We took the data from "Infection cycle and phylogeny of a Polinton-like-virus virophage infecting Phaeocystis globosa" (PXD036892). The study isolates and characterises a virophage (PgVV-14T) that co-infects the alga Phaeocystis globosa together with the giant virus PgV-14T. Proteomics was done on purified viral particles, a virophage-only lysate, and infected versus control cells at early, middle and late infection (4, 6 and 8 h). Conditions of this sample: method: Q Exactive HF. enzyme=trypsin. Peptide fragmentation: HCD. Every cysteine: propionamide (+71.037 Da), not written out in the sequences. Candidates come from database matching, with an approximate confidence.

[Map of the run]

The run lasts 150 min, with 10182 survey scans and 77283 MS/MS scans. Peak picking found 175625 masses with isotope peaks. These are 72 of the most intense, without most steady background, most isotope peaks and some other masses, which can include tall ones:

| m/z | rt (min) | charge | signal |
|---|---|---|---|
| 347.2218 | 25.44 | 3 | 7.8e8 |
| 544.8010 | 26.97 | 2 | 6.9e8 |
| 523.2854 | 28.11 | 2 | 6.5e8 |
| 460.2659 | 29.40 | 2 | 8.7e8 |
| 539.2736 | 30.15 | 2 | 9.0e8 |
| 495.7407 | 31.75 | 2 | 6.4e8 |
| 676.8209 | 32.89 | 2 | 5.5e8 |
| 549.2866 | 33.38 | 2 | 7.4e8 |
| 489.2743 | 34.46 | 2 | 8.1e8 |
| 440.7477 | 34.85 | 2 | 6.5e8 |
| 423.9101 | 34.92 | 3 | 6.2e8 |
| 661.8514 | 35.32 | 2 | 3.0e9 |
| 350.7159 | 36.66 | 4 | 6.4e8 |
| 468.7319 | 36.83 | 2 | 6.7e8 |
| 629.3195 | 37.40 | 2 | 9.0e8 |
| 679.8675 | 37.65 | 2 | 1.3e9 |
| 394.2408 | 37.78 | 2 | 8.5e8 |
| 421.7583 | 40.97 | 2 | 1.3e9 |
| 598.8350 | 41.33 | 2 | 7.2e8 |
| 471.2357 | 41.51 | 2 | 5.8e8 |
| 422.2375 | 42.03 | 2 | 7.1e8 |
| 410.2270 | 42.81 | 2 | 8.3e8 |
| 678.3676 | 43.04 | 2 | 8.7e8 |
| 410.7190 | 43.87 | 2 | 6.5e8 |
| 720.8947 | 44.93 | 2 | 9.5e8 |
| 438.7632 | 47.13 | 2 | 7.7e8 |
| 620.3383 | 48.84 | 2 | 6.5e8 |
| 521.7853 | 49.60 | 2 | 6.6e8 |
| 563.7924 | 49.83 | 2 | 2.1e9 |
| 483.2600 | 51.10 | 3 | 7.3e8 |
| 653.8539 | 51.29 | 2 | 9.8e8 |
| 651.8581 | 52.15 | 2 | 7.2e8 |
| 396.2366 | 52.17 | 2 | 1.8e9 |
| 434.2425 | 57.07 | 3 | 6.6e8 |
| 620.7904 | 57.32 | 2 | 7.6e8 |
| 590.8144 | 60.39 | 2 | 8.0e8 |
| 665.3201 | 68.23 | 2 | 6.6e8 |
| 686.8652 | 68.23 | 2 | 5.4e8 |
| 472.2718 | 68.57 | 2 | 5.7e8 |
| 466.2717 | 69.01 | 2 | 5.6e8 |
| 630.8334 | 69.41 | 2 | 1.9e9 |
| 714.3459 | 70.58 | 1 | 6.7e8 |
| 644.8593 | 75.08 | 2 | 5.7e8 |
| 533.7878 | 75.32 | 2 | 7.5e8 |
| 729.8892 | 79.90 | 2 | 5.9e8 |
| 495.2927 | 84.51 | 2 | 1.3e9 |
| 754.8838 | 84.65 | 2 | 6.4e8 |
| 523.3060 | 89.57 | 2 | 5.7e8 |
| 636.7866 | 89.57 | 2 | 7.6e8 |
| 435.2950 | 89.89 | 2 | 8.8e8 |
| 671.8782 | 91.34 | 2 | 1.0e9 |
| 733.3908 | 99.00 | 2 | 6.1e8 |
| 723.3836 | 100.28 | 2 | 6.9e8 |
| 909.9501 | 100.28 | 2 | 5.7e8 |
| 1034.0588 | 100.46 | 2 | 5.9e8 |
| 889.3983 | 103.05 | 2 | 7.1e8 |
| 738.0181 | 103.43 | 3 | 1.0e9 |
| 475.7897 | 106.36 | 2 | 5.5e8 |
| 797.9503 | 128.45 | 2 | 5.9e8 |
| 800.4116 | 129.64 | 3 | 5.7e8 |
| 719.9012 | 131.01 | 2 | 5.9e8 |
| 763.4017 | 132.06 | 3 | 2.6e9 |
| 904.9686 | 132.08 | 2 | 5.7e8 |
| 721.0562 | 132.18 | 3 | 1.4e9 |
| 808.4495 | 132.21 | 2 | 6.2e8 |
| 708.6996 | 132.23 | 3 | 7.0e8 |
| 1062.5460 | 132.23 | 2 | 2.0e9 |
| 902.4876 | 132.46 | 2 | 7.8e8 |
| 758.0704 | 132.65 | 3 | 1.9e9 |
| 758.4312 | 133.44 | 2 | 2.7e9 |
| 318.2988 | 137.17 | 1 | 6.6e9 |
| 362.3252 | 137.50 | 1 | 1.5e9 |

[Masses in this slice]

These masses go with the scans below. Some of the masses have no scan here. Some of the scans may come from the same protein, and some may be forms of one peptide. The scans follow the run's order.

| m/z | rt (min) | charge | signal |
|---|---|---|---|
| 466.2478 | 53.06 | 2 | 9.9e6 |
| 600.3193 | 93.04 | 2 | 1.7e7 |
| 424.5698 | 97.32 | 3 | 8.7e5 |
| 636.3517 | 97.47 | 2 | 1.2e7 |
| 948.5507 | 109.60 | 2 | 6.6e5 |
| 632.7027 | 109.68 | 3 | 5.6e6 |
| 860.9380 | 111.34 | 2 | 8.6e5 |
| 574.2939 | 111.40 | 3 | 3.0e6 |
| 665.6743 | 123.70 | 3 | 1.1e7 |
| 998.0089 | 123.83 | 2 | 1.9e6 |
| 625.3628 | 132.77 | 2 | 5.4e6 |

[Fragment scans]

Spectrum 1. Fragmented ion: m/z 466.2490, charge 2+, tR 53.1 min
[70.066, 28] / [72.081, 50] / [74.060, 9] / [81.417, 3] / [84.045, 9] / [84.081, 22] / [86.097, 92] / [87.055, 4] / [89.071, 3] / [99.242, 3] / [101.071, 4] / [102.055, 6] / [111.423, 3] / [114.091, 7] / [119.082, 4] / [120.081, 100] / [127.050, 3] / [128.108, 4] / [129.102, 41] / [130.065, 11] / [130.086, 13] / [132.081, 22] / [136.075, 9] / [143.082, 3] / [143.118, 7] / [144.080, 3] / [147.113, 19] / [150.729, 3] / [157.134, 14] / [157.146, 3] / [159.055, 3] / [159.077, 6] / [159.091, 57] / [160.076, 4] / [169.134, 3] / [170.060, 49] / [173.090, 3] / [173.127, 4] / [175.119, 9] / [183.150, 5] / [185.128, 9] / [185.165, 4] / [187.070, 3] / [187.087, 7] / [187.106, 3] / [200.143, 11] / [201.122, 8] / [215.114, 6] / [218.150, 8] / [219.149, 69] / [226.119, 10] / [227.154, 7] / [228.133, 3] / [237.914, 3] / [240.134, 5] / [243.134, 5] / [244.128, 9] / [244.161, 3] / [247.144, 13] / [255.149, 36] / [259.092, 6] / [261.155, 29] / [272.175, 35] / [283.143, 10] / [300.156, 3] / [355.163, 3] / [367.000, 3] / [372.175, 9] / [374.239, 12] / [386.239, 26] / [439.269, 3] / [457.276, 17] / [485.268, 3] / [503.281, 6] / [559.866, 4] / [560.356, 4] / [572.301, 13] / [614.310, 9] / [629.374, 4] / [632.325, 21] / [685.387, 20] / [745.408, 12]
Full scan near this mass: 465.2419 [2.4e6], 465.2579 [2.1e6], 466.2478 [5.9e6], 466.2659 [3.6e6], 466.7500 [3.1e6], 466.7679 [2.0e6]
Proposed sequence: WLEEINK (prob. 99%)
From: Uncharacterized protein (PANT1444_LOCUS11484, A0A7S0HMK3, Phaeocystis antarctica)
Identified fragments: y1 at 147.113, y2 at 261.155, y3 at 374.239, y4 at 503.281, y5 at 632.325, y6 at 745.408, y1-H2O at 129.102, y1-NH3 at 130.086, y2-NH3 at 244.128, y4-H2O at 485.268, y5-H2O at 614.310, a2 at 272.175, internal-LEE at 372.175, E-H2O immonium at 84.045, K-NH3 immonium at 84.081, L/I immonium at 86.097, N immonium at 87.055, E immonium at 102.055, W immonium at 159.091

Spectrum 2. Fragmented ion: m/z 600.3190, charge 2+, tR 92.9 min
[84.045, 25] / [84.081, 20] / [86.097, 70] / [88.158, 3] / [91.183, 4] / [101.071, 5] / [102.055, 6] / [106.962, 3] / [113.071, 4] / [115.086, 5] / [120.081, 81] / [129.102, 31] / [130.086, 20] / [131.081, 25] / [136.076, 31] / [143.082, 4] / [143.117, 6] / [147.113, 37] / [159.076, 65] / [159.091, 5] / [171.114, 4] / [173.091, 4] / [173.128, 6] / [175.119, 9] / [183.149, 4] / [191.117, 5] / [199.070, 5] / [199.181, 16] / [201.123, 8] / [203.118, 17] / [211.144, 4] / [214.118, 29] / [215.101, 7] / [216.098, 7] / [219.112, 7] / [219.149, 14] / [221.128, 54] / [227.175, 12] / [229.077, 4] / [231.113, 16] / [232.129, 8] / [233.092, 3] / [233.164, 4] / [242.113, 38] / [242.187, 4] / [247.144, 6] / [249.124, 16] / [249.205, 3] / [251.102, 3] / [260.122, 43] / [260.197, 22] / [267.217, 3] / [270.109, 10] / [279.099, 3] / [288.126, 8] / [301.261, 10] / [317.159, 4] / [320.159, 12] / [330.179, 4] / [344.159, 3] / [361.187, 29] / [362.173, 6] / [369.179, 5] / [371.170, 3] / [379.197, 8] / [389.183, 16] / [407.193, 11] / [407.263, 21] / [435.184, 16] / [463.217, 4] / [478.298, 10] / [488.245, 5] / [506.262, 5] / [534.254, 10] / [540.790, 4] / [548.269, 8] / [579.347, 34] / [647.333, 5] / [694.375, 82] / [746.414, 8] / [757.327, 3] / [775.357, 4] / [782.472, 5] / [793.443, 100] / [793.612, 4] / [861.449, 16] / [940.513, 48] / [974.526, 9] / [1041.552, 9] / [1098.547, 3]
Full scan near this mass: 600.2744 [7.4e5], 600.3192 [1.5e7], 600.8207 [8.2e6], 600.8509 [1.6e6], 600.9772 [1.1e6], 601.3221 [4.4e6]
Proposed sequence: TGTFVDTAFLK (prob. 99%)
From: Uncharacterized protein (PANT1444_LOCUS11484, A0A7S0HMK3, Phaeocystis antarctica)
Identified fragments: y1 at 147.113, y2 at 260.197, y3 at 407.263, y4 at 478.298, y5 at 579.347, y6 at 694.375, y7 at 793.443, y8 at 940.513, y9 at 1041.552, b2 at 159.076, b3 at 260.122, b4 at 407.193, b5 at 506.262, y1-H2O at 129.102, y1-NH3 at 130.086, y2-H2O at 242.187, y10-H2O++ at 540.790, b3-H2O at 242.113, b4-H2O at 389.183, b5-H2O at 488.245, b8-H2O at 775.357, a2 at 131.081, a3 at 232.129, a4 at 379.197, internal-TA at 173.091, internal-AF-CO at 191.117, internal-VD at 215.101, internal-AF at 219.112, internal-FV-CO at 219.149, internal-TF-CO at 221.128, internal-TF-H2O at 231.113, internal-FV at 247.144, internal-TF at 249.124, internal-TAF at 320.159, internal-FVD at 362.173, internal-DTAF at 435.184, internal-TFVD at 463.217, K-NH3 immonium at 84.081, L/I immonium at 86.097, F immonium at 120.081

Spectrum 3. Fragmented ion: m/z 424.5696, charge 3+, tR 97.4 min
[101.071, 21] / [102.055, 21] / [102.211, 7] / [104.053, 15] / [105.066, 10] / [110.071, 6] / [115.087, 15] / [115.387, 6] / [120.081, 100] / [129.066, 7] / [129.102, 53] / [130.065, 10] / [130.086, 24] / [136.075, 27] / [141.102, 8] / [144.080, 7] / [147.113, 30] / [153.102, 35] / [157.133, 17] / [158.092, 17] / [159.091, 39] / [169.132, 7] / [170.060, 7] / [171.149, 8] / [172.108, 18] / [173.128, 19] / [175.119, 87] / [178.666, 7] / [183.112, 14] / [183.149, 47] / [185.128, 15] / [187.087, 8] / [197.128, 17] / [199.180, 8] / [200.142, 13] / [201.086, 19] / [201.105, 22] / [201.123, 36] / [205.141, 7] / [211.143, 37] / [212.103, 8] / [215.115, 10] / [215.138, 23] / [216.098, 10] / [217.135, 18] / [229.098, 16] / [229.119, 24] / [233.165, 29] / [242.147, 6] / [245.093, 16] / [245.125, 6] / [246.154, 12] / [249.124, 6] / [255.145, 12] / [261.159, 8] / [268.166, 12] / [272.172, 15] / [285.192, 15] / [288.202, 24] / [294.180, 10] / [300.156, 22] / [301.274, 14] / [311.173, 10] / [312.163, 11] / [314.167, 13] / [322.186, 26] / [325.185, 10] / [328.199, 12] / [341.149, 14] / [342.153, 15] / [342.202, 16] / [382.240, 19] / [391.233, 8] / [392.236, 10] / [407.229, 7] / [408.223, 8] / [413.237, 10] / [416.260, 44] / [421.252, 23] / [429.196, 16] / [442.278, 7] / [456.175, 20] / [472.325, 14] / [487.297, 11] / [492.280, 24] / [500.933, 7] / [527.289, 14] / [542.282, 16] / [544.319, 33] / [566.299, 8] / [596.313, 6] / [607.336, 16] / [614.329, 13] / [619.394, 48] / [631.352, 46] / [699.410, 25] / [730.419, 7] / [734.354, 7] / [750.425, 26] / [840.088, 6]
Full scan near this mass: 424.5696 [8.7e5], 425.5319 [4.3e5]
Proposed sequence: LDLAEVSQQLR (prob. 99%)
From: Uncharacterized protein (PANT1444_LOCUS11484, A0A7S0HMK3, Phaeocystis antarctica)
Identified fragments: y1 at 175.119, y2 at 288.202, y3 at 416.260, y4 at 544.319, y5 at 631.352, y6 at 730.419, b2 at 229.119, b3 at 342.202, b4 at 413.237, b5 at 542.282, y1-NH3 at 158.092, y4-NH3 at 527.289, y5-NH3 at 614.329, a2 at 201.123, internal-DLA at 300.156, internal-DLAE at 429.196, Q immonium at 101.071, E immonium at 102.055

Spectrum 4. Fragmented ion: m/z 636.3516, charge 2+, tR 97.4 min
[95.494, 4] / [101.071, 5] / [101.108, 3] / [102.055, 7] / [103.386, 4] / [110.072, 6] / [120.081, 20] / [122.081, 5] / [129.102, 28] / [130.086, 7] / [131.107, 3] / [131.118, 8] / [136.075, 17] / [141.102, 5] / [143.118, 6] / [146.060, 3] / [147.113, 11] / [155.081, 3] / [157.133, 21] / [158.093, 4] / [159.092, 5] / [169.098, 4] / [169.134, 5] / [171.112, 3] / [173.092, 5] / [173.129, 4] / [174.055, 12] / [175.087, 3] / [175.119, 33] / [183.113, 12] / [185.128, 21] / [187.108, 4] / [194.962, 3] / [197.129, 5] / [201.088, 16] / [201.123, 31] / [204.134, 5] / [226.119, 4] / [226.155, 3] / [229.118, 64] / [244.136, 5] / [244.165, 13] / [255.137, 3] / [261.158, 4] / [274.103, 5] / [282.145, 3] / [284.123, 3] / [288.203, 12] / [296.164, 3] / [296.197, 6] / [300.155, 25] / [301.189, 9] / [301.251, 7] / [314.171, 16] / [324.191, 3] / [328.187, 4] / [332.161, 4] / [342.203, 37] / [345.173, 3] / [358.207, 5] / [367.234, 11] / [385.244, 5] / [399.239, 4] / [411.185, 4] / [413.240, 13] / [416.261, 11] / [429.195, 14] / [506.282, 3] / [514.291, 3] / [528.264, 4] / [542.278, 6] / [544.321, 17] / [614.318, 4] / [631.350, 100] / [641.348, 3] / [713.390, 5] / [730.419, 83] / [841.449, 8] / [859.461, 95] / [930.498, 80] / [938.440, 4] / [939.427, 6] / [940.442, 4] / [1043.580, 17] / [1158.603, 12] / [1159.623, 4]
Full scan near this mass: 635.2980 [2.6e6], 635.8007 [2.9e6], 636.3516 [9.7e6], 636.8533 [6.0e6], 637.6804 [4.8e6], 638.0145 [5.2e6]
Same neutral mass as scan 3, in a different charge state and at about the same time. Recurring here: scan 3's b4, b5, y1, y2, y3, y4, y5 and y6.
Proposed sequence: LDLAEVSQQLR (prob. 99%)
From: Uncharacterized protein (PANT1444_LOCUS11484, A0A7S0HMK3, Phaeocystis antarctica)
Identified fragments: y1 at 175.119, y2 at 288.203, y3 at 416.261, y4 at 544.321, y5 at 631.350, y6 at 730.419, y7 at 859.461, y8 at 930.498, y9 at 1043.580, y10 at 1158.603, b2 at 229.118, b3 at 342.203, b4 at 413.240, b5 at 542.278, b6 at 641.348, y1-NH3 at 158.093, y3-NH3 at 399.239, y5-NH3 at 614.318, y6-NH3 at 713.390, y7-H2O at 841.449, b3-H2O at 324.191, a2 at 201.123, a4 at 385.244, internal-LA-CO at 157.133, internal-VS-H2O at 169.098, internal-AE-CO at 173.092, internal-LA at 185.128, internal-VS at 187.108, internal-AE at 201.088, internal-DLA at 300.155, internal-LAE at 314.171, internal-DLAE at 429.195, Q immonium at 101.071, E immonium at 102.055

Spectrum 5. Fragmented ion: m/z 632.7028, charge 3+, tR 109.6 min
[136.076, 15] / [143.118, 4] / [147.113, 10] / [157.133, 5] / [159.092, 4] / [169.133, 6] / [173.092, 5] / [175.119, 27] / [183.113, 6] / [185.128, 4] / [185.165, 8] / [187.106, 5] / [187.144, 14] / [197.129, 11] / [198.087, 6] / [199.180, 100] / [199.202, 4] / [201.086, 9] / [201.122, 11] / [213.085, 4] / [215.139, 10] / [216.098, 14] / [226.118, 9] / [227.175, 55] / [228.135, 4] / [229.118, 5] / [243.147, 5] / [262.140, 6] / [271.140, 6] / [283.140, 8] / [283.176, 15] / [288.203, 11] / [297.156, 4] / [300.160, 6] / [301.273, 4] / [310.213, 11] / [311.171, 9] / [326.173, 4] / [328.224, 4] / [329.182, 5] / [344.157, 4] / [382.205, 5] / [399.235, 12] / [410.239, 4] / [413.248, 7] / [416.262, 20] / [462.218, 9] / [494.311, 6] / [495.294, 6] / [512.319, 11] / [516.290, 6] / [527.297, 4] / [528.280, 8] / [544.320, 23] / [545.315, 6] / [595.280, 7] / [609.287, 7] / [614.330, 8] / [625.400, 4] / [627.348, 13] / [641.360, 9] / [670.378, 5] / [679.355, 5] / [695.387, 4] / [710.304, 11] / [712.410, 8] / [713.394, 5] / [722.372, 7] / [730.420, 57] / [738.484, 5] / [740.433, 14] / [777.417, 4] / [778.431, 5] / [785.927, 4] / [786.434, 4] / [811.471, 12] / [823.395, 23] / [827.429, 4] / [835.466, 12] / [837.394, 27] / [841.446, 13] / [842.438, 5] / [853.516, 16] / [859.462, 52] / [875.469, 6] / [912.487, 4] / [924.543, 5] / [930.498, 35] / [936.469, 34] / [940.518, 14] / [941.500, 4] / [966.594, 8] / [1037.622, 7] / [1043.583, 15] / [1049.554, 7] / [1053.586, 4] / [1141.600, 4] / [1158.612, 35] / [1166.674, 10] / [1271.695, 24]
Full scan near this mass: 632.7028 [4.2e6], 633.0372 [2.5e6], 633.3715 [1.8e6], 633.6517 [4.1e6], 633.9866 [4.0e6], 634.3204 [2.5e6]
Compared with scan 4, the neutral mass is about 624.40 Da heavier. Recurring here: scan 4's y2, y3, y4, y6, y7, y8, y9 and y10. Shifted by that mass: that scan's b2 to 853.516 (b8 here), b3 to 966.594 (b9 here), b4 to 1037.622 (b10 here), b5 to 1166.674 (b11 here).
Proposed sequence: LLVGNKLDLAEVSQQLR (prob. 99%)
From: Uncharacterized protein (PANT1444_LOCUS11484, A0A7S0HMK3, Phaeocystis antarctica)
Identified fragments: y1 at 175.119, y2 at 288.203, y3 at 416.262, y4 at 544.320, y6 at 730.420, y7 at 859.462, y8 at 930.498, y9 at 1043.583, y10 at 1158.612, y11 at 1271.695, y14++ at 785.927, y15++ at 835.466, b2 at 227.175, b6 at 625.400, b7 at 738.484, b8 at 853.516, b9 at 966.594, b10 at 1037.622, b11 at 1166.674, y3-NH3 at 399.235, y4-NH3 at 527.297, y5-NH3 at 614.330, y6-H2O at 712.410, y6-NH3 at 713.394, y7-H2O at 841.446, y7-NH3 at 842.438, y8-H2O at 912.487, y11-H2O++ at 627.348, y14-NH3++ at 777.417, a2 at 199.180, internal-LA-CO at 157.133, internal-AE-CO at 173.092, internal-LA at 185.128, internal-VS at 187.106, internal-SQ-H2O at 198.087, internal-AE at 201.086, internal-LD-CO at 201.122, internal-SQ at 216.098, internal-LD at 229.118, internal-NK at 243.147, internal-VGN at 271.140, internal-SQQ at 344.157, internal-GNKL at 413.248, y14++ iso1 at 786.434

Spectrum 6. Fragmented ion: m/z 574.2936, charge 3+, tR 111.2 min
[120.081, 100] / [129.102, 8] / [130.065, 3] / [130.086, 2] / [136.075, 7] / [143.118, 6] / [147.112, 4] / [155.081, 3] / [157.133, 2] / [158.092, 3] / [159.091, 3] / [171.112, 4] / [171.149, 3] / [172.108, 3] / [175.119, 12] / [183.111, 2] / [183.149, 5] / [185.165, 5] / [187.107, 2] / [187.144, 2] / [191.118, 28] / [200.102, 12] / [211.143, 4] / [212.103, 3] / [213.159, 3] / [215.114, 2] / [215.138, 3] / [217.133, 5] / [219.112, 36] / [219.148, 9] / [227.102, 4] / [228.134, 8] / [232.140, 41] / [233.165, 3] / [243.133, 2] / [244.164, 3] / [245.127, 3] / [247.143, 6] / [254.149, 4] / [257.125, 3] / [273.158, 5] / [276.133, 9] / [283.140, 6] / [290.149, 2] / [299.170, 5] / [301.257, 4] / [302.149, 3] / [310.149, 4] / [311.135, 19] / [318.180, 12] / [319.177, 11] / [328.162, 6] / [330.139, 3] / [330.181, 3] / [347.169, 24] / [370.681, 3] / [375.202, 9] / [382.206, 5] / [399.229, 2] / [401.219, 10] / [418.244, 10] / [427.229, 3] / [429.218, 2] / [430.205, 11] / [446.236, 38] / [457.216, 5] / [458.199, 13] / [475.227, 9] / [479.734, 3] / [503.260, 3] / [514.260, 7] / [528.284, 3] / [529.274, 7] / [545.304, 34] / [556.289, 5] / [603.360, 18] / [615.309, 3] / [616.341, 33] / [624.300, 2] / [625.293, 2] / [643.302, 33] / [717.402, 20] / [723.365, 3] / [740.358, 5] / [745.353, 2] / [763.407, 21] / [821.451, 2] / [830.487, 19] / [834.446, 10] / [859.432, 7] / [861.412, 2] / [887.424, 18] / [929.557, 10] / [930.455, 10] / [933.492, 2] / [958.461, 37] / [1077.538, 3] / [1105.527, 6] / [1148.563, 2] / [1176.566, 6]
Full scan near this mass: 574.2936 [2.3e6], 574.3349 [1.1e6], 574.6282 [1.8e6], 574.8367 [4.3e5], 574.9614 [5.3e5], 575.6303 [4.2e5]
Proposed sequence: DRLEEPFAFAVVDGR (prob. 99%)
From: DNA topoisomerase 1 (PANT1444_LOCUS2080, A0A7S0HAV8, Phaeocystis antarctica)
Identified fragments: y1 at 175.119, y2 at 232.140, y3 at 347.169, y4 at 446.236, y5 at 545.304, y5++ at 273.158, y6 at 616.341, y7 at 763.407, y7++ at 382.206, y8 at 834.446, b4 at 514.260, b5 at 643.302, b6 at 740.358, b6++ at 370.681, b7 at 887.424, b8 at 958.461, b8++ at 479.734, b9 at 1105.527, b10 at 1176.566, y1-NH3 at 158.092, y2-NH3 at 215.114, y3-NH3 at 330.139, b5-H2O at 625.293, a5 at 615.309, a7 at 859.432, a9 at 1077.538, internal-AV-CO at 143.118, internal-AV at 171.112, internal-FA-CO at 191.118, internal-LE-CO at 215.138, internal-PF-CO at 217.133, internal-FA at 219.112, internal-EP at 227.102, internal-LE at 243.133, internal-PF at 245.127, internal-AFA at 290.149, internal-FAV at 318.180, F immonium at 120.081

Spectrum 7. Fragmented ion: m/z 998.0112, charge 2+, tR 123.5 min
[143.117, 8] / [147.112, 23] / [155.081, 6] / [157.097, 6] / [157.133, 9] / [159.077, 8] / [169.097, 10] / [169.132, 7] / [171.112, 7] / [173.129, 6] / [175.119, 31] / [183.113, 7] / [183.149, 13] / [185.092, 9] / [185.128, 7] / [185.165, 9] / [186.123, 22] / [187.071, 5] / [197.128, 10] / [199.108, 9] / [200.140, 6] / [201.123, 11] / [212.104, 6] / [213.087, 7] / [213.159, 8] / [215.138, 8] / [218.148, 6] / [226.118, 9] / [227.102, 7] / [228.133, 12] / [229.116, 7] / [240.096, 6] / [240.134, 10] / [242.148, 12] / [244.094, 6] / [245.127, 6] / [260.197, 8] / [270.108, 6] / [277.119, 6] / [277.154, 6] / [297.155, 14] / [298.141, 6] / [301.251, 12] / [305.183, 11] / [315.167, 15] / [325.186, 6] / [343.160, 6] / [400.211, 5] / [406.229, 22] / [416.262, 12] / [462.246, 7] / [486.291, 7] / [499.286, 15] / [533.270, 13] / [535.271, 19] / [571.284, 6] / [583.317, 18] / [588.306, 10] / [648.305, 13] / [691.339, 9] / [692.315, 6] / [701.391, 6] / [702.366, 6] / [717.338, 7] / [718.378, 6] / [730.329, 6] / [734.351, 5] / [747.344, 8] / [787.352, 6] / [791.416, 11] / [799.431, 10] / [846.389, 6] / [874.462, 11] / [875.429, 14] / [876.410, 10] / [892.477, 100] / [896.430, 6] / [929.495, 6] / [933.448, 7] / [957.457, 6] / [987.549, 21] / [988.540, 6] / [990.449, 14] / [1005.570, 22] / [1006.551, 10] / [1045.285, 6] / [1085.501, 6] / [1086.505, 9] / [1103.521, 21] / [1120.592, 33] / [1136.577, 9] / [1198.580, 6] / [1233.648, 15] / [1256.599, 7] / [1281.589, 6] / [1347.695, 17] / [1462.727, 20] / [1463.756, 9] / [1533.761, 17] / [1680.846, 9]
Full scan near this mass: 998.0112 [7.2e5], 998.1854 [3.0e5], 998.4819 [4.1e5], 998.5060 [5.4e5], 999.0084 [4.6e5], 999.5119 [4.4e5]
Proposed sequence: GKEFADNLDIPFLETSAK (prob. 99%)
From: Uncharacterized protein (PANT1444_LOCUS11484, A0A7S0HMK3, Phaeocystis antarctica)
Identified fragments: y1 at 147.112, y2 at 218.148, y3 at 305.183, y4 at 406.229, y5 at 535.271, y8 at 892.477, y9 at 1005.570, y10 at 1120.592, y11 at 1233.648, y12 at 1347.695, y13 at 1462.727, y14 at 1533.761, y15 at 1680.846, b2 at 186.123, b3 at 315.167, b5 at 533.270, b6 at 648.305, b8 at 875.429, b9 at 990.449, b10 at 1103.521, y2-H2O at 200.140, y2-NH3 at 201.123, y8-H2O at 874.462, y9-H2O at 987.549, y9-NH3 at 988.540, y16-H2O++ at 896.430, b2-NH3 at 169.097, b3-H2O at 297.155, b3-NH3 at 298.141, b10-NH3 at 1086.505, internal-SA at 159.077, internal-AD at 187.071, internal-NL at 228.133, internal-LD at 229.116, internal-PF at 245.127, internal-EF at 277.119, internal-DNL at 343.160, internal-PFLET at 588.306

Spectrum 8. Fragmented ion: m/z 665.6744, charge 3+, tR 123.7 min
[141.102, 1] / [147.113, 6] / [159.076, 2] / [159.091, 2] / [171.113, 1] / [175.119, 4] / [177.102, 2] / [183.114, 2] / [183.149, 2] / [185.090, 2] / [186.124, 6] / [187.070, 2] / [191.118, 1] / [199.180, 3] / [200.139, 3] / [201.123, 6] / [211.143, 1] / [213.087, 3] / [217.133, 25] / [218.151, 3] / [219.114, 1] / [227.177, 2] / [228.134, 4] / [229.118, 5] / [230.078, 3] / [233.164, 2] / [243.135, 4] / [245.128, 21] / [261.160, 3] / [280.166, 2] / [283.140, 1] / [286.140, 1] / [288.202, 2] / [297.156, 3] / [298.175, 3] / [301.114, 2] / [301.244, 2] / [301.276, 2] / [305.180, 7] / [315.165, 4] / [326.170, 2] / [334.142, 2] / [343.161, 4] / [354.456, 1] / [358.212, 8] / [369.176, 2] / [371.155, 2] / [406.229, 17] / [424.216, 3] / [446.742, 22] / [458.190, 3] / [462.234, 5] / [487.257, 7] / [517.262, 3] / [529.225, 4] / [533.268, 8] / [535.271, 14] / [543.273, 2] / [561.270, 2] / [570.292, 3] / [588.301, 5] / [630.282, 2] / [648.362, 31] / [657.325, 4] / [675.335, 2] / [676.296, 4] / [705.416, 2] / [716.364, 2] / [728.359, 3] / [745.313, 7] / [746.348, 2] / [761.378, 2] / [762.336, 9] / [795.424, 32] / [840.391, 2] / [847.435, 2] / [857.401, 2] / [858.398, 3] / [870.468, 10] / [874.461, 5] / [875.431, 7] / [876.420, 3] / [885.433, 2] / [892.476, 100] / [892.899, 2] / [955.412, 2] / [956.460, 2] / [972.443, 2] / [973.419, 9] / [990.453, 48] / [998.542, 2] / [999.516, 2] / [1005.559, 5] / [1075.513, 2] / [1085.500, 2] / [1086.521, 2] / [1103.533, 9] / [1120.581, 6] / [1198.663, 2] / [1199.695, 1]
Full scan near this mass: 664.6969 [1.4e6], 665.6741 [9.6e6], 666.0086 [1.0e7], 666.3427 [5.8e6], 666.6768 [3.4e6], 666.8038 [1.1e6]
Same neutral mass as scan 7, at another charge and at about the same time. Recurring here: that scan's y1, y2, y3, y4, y5, y8, y9 and y10.
Proposed sequence: GKEFADNLDIPFLETSAK (prob. 99%)
From: Uncharacterized protein (PANT1444_LOCUS11484, A0A7S0HMK3, Phaeocystis antarctica)
Identified fragments: y1 at 147.113, y2 at 218.151, y3 at 305.180, y4 at 406.229, y5 at 535.271, y6 at 648.362, y7 at 795.424, y8 at 892.476, y8++ at 446.742, y9 at 1005.559, y10 at 1120.581, b2 at 186.124, b3 at 315.165, b4 at 462.234, b5 at 533.268, b7 at 762.336, b8 at 875.431, b9 at 990.453, b10 at 1103.533, y2-H2O at 200.139, y2-NH3 at 201.123, y5-H2O at 517.262, y8-H2O at 874.461, b3-H2O at 297.156, b6-H2O at 630.282, b7-NH3 at 745.313, b8-NH3 at 858.398, b9-H2O at 972.443, b9-NH3 at 973.419, a8 at 847.435, internal-SA at 159.076, internal-IP-CO at 183.149, internal-AD at 187.070, internal-FA-CO at 191.118, internal-IP at 211.143, internal-PF-CO at 217.133, internal-FA at 219.114, internal-NL at 228.134, internal-LD at 229.118, internal-DN at 230.078, internal-FL-CO at 233.164, internal-LE at 243.135, internal-PF at 245.128, internal-FL at 261.160, internal-ADN at 301.114, internal-DIP at 326.170, internal-DNL at 343.161, internal-IPF at 358.212, internal-DNLD at 458.190, internal-PFLE at 487.257, internal-PFLET at 588.301, internal-PFLETS at 675.335

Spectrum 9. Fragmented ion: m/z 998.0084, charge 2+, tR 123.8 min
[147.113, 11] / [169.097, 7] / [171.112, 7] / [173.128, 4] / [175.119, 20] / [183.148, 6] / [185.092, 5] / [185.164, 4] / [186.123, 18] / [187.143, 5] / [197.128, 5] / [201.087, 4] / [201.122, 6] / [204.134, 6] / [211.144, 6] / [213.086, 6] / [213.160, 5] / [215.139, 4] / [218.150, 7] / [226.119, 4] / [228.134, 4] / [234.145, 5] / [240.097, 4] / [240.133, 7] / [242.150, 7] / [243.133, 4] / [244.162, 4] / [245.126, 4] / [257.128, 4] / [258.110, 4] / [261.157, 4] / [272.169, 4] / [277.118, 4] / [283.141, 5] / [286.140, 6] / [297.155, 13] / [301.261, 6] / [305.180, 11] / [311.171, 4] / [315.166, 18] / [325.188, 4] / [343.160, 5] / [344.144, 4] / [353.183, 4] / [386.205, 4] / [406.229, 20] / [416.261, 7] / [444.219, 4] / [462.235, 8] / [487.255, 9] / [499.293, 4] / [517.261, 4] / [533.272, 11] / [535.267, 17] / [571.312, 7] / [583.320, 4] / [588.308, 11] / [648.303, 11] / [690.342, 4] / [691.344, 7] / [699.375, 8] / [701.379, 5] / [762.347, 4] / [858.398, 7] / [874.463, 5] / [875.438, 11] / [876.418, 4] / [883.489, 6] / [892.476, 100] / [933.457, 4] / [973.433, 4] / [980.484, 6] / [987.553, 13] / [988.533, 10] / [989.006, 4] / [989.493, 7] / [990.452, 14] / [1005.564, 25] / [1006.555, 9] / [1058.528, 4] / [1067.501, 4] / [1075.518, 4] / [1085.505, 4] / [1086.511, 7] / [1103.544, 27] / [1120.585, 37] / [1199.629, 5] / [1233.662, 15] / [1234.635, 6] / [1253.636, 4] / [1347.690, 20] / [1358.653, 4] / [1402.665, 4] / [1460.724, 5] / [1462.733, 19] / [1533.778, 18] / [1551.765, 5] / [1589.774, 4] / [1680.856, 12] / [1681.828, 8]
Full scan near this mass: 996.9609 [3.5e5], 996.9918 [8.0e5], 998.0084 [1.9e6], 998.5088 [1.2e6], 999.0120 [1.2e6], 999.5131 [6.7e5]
Same neutral mass as scan 8, in a different charge state and at about the same time. Shared peaks include scan 8's y1, y2, y3, y4, y5, y8, y9 and y10.
Proposed sequence: GKEFADNLDIPFLETSAK (prob. 99%)
From: Uncharacterized protein (PANT1444_LOCUS11484, A0A7S0HMK3, Phaeocystis antarctica)
Identified fragments: y1 at 147.113, y2 at 218.150, y3 at 305.180, y4 at 406.229, y5 at 535.267, y8 at 892.476, y9 at 1005.564, y10 at 1120.585, y11 at 1233.662, y12 at 1347.690, y13 at 1462.733, y14 at 1533.778, y15 at 1680.856, b2 at 186.123, b3 at 315.166, b4 at 462.235, b5 at 533.272, b6 at 648.303, b7 at 762.347, b8 at 875.438, b9 at 990.452, b10 at 1103.544, b13 at 1460.724, b14 at 1589.774, y2-NH3 at 201.122, y5-H2O at 517.261, y8-H2O at 874.463, y9-H2O at 987.553, y9-NH3 at 988.533, b2-NH3 at 169.097, b3-H2O at 297.155, b4-H2O at 444.219, b8-NH3 at 858.398, b9-NH3 at 973.433, b10-H2O at 1085.505, b10-NH3 at 1086.511, precursor-H2O++ at 989.006, precursor-NH3++ at 989.493, internal-IP-CO at 183.148, internal-IP at 211.144, internal-LE-CO at 215.139, internal-NL at 228.134, internal-LE at 243.133, internal-PF at 245.126, internal-FL at 261.157, internal-EF at 277.118, internal-DNL at 343.160, internal-PFLE at 487.255

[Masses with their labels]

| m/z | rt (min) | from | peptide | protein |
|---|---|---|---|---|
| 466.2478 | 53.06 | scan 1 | WLEEINK | Uncharacterized protein (A0A7S0HMK3) |
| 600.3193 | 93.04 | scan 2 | TGTFVDTAFLK | Uncharacterized protein (A0A7S0HMK3) |
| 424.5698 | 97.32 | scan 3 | LDLAEVSQQLR | Uncharacterized protein (A0A7S0HMK3) |
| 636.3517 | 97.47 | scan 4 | LDLAEVSQQLR | Uncharacterized protein (A0A7S0HMK3) |
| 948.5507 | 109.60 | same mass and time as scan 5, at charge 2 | LLVGNKLDLAEVSQQLR | Uncharacterized protein (A0A7S0HMK3) |
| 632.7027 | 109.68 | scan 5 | LLVGNKLDLAEVSQQLR | Uncharacterized protein (A0A7S0HMK3) |
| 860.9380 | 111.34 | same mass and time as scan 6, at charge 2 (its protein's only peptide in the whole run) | DRLEEPFAFAVVDGR | DNA topoisomerase 1 (A0A7S0HAV8) (rests on one peptide) |
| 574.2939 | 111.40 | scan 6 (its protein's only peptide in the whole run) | DRLEEPFAFAVVDGR | DNA topoisomerase 1 (A0A7S0HAV8) (rests on one peptide) |
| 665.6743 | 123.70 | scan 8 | GKEFADNLDIPFLETSAK | Uncharacterized protein (A0A7S0HMK3) |
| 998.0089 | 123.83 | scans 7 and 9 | GKEFADNLDIPFLETSAK | Uncharacterized protein (A0A7S0HMK3) |
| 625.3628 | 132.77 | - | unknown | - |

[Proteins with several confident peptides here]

- Scans 1, 2, 3, 4, 5, 7, 8 and 9: 5 peptides of Uncharacterized protein (PANT1444_LOCUS11484, A0A7S0HMK3, Phaeocystis antarctica). These scans cover residues 119-125, 134-150 and 157-185 of its 219 residues.